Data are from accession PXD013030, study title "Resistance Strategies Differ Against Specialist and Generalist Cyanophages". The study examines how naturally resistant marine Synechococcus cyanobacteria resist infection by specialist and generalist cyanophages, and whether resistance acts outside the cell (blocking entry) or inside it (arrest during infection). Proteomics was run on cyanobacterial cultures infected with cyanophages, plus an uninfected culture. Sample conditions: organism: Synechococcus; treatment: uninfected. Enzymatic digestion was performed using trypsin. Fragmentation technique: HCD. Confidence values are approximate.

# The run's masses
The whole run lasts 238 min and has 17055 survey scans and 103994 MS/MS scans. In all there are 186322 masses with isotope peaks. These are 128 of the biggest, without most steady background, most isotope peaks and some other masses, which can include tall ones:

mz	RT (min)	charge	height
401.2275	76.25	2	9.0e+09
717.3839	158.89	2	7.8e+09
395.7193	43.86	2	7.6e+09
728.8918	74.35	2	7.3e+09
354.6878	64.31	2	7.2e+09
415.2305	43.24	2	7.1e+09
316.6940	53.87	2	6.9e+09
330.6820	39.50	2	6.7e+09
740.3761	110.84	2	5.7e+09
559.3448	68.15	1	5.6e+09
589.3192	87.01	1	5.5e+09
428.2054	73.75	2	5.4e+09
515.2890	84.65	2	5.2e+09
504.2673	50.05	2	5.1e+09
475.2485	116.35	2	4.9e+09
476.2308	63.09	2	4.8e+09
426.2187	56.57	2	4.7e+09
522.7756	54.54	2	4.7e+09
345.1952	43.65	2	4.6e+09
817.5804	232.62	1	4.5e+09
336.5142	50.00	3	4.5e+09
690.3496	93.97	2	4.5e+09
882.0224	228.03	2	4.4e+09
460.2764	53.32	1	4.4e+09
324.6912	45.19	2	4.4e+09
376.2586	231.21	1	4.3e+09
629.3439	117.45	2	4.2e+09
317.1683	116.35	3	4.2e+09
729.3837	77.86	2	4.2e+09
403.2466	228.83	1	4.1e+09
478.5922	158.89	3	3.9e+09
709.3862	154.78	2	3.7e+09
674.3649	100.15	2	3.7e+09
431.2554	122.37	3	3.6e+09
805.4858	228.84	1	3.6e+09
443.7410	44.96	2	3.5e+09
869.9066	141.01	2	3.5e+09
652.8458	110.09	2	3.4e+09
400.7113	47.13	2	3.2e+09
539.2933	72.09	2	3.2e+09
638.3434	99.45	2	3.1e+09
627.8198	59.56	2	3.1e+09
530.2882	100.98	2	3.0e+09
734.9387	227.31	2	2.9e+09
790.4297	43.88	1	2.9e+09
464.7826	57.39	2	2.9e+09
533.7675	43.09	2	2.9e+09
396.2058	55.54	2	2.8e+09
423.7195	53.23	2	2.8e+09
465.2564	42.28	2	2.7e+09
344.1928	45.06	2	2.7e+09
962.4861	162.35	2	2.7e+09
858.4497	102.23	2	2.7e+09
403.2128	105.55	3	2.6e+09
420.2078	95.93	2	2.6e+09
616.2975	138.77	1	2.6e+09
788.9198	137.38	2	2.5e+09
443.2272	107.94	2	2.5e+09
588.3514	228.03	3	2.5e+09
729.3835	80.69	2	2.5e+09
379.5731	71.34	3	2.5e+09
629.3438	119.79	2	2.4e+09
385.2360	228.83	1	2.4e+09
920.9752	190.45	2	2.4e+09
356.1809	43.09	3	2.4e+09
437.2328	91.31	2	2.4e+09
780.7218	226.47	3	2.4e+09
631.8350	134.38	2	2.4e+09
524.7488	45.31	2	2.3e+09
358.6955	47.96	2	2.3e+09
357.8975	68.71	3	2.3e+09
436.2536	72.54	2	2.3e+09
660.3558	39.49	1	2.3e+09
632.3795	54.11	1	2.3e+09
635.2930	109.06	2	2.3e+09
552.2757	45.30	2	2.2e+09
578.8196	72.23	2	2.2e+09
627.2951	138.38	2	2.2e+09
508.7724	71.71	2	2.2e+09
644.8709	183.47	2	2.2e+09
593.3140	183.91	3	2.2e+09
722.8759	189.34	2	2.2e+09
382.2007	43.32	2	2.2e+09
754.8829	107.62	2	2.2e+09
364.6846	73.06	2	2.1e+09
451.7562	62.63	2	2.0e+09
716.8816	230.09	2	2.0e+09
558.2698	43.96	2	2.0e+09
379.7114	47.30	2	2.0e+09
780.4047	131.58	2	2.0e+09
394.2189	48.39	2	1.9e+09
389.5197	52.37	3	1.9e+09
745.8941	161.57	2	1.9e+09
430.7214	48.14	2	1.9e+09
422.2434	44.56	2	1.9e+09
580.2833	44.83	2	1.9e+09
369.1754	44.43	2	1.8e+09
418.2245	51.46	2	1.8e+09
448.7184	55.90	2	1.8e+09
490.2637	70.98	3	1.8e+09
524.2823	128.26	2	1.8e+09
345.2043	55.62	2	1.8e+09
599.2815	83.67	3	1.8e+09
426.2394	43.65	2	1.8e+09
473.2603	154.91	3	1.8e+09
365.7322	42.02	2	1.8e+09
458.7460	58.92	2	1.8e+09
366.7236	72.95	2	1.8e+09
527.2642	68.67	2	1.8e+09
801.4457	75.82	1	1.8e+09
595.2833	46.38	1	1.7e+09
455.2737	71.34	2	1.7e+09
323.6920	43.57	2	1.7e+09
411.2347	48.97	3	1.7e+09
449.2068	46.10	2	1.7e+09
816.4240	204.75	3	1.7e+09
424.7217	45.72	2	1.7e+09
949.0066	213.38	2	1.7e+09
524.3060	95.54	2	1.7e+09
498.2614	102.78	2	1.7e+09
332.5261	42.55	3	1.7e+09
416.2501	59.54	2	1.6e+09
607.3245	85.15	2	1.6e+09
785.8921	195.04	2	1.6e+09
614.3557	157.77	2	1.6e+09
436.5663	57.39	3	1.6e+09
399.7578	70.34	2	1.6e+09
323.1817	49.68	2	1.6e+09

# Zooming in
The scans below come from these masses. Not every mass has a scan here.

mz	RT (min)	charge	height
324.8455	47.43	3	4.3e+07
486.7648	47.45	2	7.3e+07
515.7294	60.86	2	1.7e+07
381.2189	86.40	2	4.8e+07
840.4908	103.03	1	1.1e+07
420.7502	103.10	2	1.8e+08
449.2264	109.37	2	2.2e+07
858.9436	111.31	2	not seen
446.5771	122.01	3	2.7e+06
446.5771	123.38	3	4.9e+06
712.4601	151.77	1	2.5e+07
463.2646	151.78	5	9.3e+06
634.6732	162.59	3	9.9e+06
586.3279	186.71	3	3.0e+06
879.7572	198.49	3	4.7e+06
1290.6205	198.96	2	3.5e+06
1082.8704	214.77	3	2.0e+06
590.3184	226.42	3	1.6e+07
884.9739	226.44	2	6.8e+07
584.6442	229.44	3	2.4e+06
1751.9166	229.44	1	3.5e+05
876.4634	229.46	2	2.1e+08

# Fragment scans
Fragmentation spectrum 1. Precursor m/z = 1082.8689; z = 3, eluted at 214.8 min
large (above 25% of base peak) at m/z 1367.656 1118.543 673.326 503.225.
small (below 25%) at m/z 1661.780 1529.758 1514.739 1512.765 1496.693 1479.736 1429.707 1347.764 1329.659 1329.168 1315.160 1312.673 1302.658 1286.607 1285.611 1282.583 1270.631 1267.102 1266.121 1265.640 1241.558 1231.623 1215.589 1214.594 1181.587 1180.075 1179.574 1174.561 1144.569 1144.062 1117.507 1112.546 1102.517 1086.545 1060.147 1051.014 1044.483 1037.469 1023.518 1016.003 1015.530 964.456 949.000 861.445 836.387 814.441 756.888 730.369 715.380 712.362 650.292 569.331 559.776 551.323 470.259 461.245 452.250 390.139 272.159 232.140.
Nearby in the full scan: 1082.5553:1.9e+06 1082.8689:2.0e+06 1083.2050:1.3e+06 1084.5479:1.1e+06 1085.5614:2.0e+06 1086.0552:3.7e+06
Peak annotations: 232.140 is y2 +GR, 861.445 is y9, 1118.543 is y11 +PC[Carbamidomethyl], 559.776 is y11 2+, 1231.623 is y12 +L, 1302.658 is y13 +A, 1181.587 is y23 2+, 1479.736 is y30 2+, 730.369 is b8, 1112.546 is b12, 1312.673 is b14 +TV, 1214.594 is y12-NH3, 1514.739 is y31-NH3 2+, 712.362 is b8-H2O, 1215.589 is y12-NH3 13C
Peptide call: TVSAVSGQPGDLTVQMSDGLALPC[Carbamidomethyl]GGVLMATGR picked at isotope +1
How sure: 85%

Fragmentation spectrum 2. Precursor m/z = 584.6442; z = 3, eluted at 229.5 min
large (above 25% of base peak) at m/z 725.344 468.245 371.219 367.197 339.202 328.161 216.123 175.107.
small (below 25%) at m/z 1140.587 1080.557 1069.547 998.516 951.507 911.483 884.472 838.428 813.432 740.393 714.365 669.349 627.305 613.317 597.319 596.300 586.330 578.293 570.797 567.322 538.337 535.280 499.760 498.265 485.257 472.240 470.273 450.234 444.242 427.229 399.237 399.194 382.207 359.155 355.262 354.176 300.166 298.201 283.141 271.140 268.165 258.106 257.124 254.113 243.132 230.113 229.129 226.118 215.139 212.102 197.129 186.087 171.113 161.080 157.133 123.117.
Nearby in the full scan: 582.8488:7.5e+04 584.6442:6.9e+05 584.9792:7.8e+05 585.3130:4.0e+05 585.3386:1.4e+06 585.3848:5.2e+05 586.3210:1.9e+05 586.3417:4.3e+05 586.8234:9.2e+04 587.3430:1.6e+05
Peak annotations: 175.107 is y2 +VG, 254.113 is b3 +[Gln->pyro-Glu]-QAA, 367.197 is b4 +I, 468.245 is b5 +T, 596.300 is b6 +Q, 725.344 is b7 +E, 838.428 is b8 +I, 951.507 is b9 +L, 1080.557 is b10 +E, 450.234 is b5-H2O, 578.293 is b6-H2O, 226.118 is a3, 339.202 is a4, 186.087 is internal AGG, 257.124 is internal AGGA, 271.140 is internal GAAA, 359.155 is internal TQE, 472.240 is internal ITQE, 485.257 is internal EILE
Peptide call: [Gln->pyro-Glu]-QAAITQEILEVAGGAAAVG
How sure: 99%

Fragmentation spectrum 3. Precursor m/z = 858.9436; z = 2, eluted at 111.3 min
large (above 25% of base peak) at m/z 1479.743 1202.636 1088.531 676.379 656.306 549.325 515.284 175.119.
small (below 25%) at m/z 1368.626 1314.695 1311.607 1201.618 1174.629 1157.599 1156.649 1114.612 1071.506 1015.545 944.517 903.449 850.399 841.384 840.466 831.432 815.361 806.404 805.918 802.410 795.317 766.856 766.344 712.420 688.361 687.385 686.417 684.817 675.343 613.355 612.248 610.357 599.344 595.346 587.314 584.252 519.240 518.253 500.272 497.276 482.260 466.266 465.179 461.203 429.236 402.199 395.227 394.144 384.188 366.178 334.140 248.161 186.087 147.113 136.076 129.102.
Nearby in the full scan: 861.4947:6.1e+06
Peak annotations: nothing assigned
Peptide call: no reliable match

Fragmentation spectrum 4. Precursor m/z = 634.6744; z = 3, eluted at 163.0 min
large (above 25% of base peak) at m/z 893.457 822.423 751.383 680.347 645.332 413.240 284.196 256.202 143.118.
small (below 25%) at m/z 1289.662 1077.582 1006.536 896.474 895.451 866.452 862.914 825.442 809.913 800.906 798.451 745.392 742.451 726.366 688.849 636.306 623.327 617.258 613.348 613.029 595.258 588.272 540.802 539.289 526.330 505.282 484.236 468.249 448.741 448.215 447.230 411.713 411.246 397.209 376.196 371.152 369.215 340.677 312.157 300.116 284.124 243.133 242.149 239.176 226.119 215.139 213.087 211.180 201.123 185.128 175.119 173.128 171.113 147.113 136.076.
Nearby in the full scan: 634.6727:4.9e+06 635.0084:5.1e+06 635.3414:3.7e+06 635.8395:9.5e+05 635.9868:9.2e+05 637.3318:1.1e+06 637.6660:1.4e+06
Peak annotations: 175.119 is y1 +R, 411.246 is y3 +HV, 623.327 is y5 +PD, 680.347 is y6 +G, 340.677 is y6 2+, 751.383 is y7 +A, 376.196 is y7 2+, 822.423 is y8 +A, 411.713 is y8 2+, 893.457 is y9 +A, 447.230 is y9 2+, 1006.536 is y10 +I, 1077.582 is y11 +A, 539.289 is y11 2+, 1289.662 is y13 +PD, 645.332 is y13 2+, 688.849 is y14 2+ +S, 745.392 is y15 2+ +L, 809.913 is y16 2+ +E, 866.452 is y17 2+ +L, 171.113 is b1 +[Carbamidomethyl]-L, 284.196 is b2 +L, 413.240 is b3 +E, 613.348 is b5 +LS, 825.442 is b7 +PD, 896.474 is b8 +A, 800.906 is y16-H2O 2+, 143.118 is a1, 256.202 is a2, 173.128 is internal LS-CO, 185.128 is internal AI, 201.123 is internal LS, 213.087 is internal PD, 215.139 is internal LE-CO, 226.119 is internal AGP, 243.133 is internal LE, 284.124 is internal PDA, 300.116 is internal SPD, 397.209 is internal PDAI
Peptide call: [Carbamidomethyl]-LLELSPDAIAAAGPDHVR
How sure: 75%

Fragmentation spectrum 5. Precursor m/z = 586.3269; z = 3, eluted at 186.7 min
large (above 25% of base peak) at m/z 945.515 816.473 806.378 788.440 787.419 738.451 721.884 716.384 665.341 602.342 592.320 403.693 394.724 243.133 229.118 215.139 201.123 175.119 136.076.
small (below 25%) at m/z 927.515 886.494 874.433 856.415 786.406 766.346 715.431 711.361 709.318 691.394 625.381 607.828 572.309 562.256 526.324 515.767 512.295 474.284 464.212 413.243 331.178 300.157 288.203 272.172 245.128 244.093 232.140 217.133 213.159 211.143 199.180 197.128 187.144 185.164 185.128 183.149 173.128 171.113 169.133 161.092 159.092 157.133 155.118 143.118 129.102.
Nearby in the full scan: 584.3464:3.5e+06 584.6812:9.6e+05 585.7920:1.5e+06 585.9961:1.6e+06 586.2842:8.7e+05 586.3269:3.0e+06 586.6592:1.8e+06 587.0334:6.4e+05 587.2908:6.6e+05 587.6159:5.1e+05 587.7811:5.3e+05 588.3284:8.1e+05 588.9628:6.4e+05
Peak annotations: 175.119 is y1 +R, 592.320 is y5, 691.394 is y6 +V, 788.440 is y7 +P, 394.724 is y7 2+, 243.133 is b2 +LE, 413.243 is b4 +VA, 526.324 is b5 +L, 215.139 is a2, 300.157 is internal EVA
Peptide call: LEVALVDQTPVAQAFR
How sure: 99%

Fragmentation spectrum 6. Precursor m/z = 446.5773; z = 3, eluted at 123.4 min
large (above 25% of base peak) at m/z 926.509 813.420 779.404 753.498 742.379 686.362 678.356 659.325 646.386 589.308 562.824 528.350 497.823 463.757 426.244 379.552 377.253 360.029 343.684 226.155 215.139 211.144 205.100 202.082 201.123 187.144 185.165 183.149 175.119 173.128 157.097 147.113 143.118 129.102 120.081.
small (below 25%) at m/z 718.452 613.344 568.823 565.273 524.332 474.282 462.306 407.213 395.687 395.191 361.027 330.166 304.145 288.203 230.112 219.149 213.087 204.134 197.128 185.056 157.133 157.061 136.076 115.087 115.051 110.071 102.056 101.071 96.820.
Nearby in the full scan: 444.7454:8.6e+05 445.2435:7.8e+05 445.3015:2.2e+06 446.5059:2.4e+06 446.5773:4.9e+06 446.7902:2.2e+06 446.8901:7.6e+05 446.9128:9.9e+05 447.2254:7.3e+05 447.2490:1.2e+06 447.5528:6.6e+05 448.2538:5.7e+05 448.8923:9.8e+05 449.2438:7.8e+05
Peak annotations: 175.119 is y1 +R, 288.203 is y2 +L, 613.344 is y5 +TSH, 742.379 is y6 +E, 813.420 is y7 +A, 407.213 is y7 2+, 926.509 is y8 +L, 463.757 is y8 2+, 568.823 is y10 2+ +PL, 379.552 is y10 3+, 202.082 is b2 +SN, 185.056 is b2-NH3, 395.191 is b4-NH3, 102.056 is Imm-E, 110.071 is Imm-H
Peptide call: SNPLLAETSHLR
How sure: 99%

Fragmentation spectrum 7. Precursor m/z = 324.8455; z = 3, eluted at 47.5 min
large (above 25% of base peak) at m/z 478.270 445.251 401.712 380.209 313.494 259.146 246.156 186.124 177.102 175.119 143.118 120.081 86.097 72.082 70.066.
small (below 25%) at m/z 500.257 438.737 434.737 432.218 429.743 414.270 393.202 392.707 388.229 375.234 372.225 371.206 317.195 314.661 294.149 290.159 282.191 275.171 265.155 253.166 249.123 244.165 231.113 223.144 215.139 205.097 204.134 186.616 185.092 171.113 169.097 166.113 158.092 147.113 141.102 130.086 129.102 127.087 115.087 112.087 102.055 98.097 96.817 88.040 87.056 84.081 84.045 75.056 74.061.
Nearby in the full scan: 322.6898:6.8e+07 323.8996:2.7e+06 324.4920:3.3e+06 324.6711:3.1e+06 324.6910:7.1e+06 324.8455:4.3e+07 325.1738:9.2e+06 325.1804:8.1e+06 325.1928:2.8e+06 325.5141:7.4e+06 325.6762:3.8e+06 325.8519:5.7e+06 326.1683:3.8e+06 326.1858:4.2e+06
Peak annotations: 175.119 is y1 +R, 166.113 is y2 2+ +R, 259.146 is y4 2+ +GE, 380.209 is y6 2+ +LE, 429.743 is y7 2+ +V, 158.092 is y1-NH3, 500.257 is y4-NH3, 314.661 is y5-H2O 2+, 371.206 is y6-H2O 2+, 87.056 is a1, 186.124 is a2, 72.082 is Imm-V, 84.045 is Imm-E-H2O, 86.097 is Imm-L/I, 102.055 is Imm-E, 112.087 is Imm-R-NH3
Peptide call: NVLEGERR
How sure: 98%

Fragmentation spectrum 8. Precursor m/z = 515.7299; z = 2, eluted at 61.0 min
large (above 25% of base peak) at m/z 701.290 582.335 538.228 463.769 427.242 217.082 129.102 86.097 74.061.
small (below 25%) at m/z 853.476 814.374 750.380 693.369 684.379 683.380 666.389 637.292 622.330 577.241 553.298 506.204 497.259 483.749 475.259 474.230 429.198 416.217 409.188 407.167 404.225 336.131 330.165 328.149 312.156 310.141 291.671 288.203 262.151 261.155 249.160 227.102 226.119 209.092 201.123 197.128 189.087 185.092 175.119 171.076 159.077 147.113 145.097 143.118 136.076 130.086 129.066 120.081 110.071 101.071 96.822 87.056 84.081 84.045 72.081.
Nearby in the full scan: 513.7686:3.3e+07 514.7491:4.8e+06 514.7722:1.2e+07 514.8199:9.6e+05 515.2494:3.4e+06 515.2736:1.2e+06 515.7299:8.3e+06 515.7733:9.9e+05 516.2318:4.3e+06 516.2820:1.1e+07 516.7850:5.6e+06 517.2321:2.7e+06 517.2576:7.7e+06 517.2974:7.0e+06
Peak annotations: 175.119 is y1 +R, 262.151 is y2 +S, 409.188 is y3 +M[Oxidation], 538.228 is y4 +E, 701.290 is y5 +Y, 814.374 is y6 +L, 217.082 is b2 +TD, 330.165 is b3 +L, 474.230 is y4-CH4SO, 637.292 is y5-CH4SO, 750.380 is y6-CH4SO, 312.156 is b3-H2O, 74.061 is a1, 189.087 is a2, 84.045 is Imm-E-H2O, 86.097 is Imm-L/I, 136.076 is Imm-Y
Peptide call: TDLYEM[Oxidation]SR
How sure: 99%

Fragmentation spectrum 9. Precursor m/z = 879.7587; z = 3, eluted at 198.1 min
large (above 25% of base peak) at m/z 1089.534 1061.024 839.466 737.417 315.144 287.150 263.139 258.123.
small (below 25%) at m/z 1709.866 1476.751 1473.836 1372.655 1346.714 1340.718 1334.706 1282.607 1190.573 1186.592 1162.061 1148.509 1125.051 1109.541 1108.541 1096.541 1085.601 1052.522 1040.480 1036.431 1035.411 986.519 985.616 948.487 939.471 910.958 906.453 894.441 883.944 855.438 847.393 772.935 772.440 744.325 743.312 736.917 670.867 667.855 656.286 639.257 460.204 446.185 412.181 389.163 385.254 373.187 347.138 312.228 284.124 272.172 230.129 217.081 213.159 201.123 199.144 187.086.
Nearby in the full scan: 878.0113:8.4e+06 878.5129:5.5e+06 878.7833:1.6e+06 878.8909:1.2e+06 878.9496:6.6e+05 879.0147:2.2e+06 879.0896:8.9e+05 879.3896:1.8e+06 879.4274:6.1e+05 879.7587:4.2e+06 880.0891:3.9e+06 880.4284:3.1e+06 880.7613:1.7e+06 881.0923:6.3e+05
Peak annotations: nothing assigned
Peptide call: unidentified

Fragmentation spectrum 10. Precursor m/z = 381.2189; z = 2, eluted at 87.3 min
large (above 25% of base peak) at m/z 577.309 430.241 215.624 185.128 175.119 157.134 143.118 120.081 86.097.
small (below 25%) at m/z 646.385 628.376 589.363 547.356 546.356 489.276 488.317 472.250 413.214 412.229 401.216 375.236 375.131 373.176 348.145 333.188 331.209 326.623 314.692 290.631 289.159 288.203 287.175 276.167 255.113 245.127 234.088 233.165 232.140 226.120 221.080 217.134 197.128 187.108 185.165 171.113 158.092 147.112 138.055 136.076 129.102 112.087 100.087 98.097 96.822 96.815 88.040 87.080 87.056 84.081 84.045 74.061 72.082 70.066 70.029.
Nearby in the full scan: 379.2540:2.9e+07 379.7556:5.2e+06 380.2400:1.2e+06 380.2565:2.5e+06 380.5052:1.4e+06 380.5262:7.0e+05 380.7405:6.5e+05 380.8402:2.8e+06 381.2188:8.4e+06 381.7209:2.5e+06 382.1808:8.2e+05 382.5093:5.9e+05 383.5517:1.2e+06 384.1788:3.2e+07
Peak annotations: 175.119 is y1 +R, 333.188 is y3 +SA, 430.241 is y4 +P, 215.624 is y4 2+, 577.309 is y5 +F, 289.159 is y5 2+, 185.128 is b2 +AL, 158.092 is y1-NH3, 412.229 is y4-H2O, 413.214 is y4-NH3, 157.134 is a2, 217.134 is internal FP-CO, 245.127 is internal FP, 70.066 is Imm-P, 86.097 is Imm-L/I, 112.087 is Imm-R-NH3, 120.081 is Imm-F
Peptide call: ALFPSAR
How sure: 85%

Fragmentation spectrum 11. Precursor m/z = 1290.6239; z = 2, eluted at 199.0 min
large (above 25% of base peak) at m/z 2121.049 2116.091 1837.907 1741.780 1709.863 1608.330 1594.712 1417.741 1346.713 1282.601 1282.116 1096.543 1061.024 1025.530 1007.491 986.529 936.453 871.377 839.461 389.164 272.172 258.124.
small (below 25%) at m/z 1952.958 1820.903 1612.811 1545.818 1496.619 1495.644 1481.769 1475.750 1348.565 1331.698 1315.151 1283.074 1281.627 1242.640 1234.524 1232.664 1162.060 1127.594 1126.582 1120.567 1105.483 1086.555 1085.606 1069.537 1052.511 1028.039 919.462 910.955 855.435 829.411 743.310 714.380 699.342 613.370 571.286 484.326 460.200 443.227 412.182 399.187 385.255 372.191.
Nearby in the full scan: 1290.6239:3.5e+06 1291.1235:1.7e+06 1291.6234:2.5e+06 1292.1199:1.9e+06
Peak annotations: 272.172 is y2 +PR, 385.255 is y3 +L, 484.326 is y4 +V, 613.370 is y5 +E, 839.461 is y7 +PE, 986.529 is y8 +F, 1085.606 is y9 +V, 1232.664 is y10 +F, 1346.713 is y11 +N, 1475.750 is y12 +E, 1612.811 is y13 +H, 1709.863 is y14 +P, 855.435 is y14 2+, 1837.907 is y15 +Q, 919.462 is y15 2+, 1952.958 is y16 +D, 2121.049 is y18 +PA, 1061.024 is y18 2+, 1096.543 is y19 2+ +A, 1162.060 is y20 2+ +M, 258.124 is b2 +AW, 389.164 is b3 +M, 460.200 is b4 +A, 743.310 is b7 +PAD, 871.377 is b8 +Q, 1105.483 is b10 +PH, 1234.524 is b11 +E, 1348.565 is b12 +N, 1495.644 is b13 +F, 1594.712 is b14 +V, 1741.780 is b15 +F, 1820.903 is y15-NH3, 910.955 is y15-NH3 2+, 1052.511 is y18-NH3 2+, 1281.627 is precursor-H2O 2+, 1282.116 is precursor-NH3 2+, 412.182 is internal PADQ
Peptide call: AWMAPADQPHENFVFPEEVLPR
How sure: 99%

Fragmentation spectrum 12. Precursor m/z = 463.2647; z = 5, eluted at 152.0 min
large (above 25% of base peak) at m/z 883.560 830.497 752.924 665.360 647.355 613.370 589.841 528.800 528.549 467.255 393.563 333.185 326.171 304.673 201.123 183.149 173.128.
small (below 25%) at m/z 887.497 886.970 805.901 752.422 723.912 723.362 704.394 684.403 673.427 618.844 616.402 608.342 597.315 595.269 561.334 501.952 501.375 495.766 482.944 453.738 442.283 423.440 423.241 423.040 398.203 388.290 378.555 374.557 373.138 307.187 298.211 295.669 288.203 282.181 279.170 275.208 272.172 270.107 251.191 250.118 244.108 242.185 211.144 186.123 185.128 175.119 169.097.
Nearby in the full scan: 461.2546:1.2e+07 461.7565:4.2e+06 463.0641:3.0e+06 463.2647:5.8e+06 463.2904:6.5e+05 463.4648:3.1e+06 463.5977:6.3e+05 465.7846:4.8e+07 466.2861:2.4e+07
Peak annotations: nothing assigned
Peptide call: unassigned

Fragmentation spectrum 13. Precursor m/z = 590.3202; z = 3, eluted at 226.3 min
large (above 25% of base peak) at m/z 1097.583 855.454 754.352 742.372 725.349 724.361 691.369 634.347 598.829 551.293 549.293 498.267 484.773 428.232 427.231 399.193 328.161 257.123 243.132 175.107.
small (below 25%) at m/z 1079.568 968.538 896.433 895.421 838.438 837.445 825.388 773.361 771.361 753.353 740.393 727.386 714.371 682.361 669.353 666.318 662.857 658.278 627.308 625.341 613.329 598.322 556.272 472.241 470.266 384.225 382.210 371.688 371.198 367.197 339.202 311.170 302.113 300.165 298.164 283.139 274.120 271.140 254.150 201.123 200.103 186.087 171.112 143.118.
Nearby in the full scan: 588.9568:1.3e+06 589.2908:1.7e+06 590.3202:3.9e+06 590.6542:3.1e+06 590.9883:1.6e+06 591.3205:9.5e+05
Compared with scan 2, this peptide measures about 17.03 Da heavier. Shared peaks include scan 2's y2. Shifted by that mass: that scan's b3 to 271.140, b4 to 384.225, b6 to 613.329, b7 to 742.372, b8 to 855.454.
Peak annotations: 175.107 is y2 +VG, 200.103 is b2 +QA, 271.140 is b3 +A, 384.225 is b4 +I, 613.329 is b6 +TQ, 742.372 is b7 +E, 855.454 is b8 +I, 968.538 is b9 +L, 1097.583 is b10 +E, 367.197 is b4-NH3, 724.361 is b7-H2O, 725.349 is b7-NH3, 837.445 is b8-H2O, 1079.568 is b10-H2O, 714.371 is a7, 186.087 is internal AGG, 257.123 is internal AGGA, 472.241 is internal ITQE
Peptide call: QAAITQEILEVAGGAAAVG
How sure: 99%

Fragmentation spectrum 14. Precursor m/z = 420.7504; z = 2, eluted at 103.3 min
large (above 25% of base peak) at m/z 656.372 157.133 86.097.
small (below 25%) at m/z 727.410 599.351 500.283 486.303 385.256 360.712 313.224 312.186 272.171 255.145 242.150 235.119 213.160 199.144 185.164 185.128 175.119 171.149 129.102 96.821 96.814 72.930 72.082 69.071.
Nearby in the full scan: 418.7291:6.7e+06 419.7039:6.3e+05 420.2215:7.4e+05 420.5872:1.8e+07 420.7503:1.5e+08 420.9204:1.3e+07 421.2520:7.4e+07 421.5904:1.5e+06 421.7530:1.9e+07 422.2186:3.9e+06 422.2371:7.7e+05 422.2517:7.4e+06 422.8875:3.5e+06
Peak annotations: 175.119 is y1 +R, 272.171 is y2 +P, 385.256 is y3 +I, 500.283 is y4 +D, 599.351 is y5 +V, 656.372 is y6 +G, 727.410 is y7 +A, 185.128 is b2 +IA, 242.150 is b3 +G, 255.145 is y2-NH3, 157.133 is a2, 72.082 is Imm-V, 86.097 is Imm-L/I
Peptide call: IAGVDIPR
How sure: 99%

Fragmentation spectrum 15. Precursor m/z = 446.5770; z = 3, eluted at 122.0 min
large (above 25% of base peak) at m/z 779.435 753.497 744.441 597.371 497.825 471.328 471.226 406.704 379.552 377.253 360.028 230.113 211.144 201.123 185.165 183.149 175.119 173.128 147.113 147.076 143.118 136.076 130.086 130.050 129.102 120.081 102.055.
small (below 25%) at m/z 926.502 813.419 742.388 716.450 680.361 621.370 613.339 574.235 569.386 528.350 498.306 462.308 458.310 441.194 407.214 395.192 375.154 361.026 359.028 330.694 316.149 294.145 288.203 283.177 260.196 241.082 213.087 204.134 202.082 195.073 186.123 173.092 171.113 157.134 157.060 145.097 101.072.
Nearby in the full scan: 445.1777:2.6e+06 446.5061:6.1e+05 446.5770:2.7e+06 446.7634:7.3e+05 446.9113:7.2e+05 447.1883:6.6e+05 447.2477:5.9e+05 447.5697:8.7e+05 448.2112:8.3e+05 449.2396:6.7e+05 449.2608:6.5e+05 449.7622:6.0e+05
The same precursor as scan 6. The peaks in common include that scan's y1, y2, y5, y6, y7, y7 2+, y8 and y10 3+.
Peak annotations: 175.119 is y1 +R, 288.203 is y2 +L, 613.339 is y5 +TSH, 742.388 is y6 +E, 813.419 is y7 +A, 407.214 is y7 2+, 926.502 is y8 +L, 379.552 is y10 3+ +PL, 202.082 is b2 +SN, 395.192 is b4-NH3, 102.055 is Imm-E
Peptide call: SNPLLAETSHLR
How sure: 90%

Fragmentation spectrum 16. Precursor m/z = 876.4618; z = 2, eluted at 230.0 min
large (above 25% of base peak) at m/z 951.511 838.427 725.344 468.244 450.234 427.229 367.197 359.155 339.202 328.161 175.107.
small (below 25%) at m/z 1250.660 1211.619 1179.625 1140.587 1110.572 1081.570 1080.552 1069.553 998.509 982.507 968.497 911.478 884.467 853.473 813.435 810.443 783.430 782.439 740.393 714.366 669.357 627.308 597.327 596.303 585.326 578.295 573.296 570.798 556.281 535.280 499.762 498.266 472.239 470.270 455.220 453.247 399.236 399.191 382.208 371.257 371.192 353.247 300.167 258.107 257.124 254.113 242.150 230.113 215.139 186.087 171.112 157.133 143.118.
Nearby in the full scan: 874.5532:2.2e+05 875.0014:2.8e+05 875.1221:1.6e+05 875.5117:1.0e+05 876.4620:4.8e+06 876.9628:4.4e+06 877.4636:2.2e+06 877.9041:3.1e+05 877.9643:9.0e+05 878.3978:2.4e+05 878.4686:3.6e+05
Same neutral mass as scan 2, in a different charge state and at about the same time. Recurring here: scan 2's b4, b5, b6, b7, b8, b9, b10 and y2.
Peak annotations: 175.107 is y2 +VG, 573.296 is y8, 254.113 is b3 +[Gln->pyro-Glu]-QAA, 367.197 is b4 +I, 468.244 is b5 +T, 596.303 is b6 +Q, 725.344 is b7 +E, 838.427 is b8 +I, 951.511 is b9 +L, 1080.552 is b10 +E, 1179.625 is b11 +V, 1250.660 is b12 +A, 450.234 is b5-H2O, 578.295 is b6-H2O, 339.202 is a4, 143.118 is internal VA-CO, 171.112 is internal VA, 186.087 is internal AGG, 215.139 is internal IT, 230.113 is internal TQ, 242.150 is internal AAV, 257.124 is internal AGGA, 258.107 is internal QE, 359.155 is internal TQE, 371.192 is internal QEI, 472.239 is internal ITQE
Peptide call: [Gln->pyro-Glu]-QAAITQEILEVAGGAAAVG
How sure: 99%

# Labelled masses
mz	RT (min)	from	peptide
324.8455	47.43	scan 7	NVLEGERR
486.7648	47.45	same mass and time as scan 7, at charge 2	NVLEGERR
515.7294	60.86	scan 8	TDLYEM[Oxidation]SR
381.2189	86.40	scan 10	ALFPSAR
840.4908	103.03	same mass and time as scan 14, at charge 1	IAGVDIPR
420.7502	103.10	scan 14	IAGVDIPR
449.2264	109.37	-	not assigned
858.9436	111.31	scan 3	not assigned
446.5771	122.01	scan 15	SNPLLAETSHLR
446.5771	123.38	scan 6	SNPLLAETSHLR
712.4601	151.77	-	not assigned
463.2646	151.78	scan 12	not assigned
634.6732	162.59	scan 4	[Carbamidomethyl]-LLELSPDAIAAAGPDHVR (uncertain)
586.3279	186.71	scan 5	LEVALVDQTPVAQAFR
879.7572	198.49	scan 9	not assigned
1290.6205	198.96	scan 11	AWMAPADQPHENFVFPEEVLPR
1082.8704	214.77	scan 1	TVSAVSGQPGDLTVQMSDGLALPC[Carbamidomethyl]GGVLMATGR picked at isotope +1
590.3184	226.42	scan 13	QAAITQEILEVAGGAAAVG
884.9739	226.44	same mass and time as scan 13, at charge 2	QAAITQEILEVAGGAAAVG
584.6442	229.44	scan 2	[Gln->pyro-Glu]-QAAITQEILEVAGGAAAVG
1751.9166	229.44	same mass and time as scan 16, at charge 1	[Gln->pyro-Glu]-QAAITQEILEVAGGAAAVG
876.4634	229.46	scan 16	[Gln->pyro-Glu]-QAAITQEILEVAGGAAAVG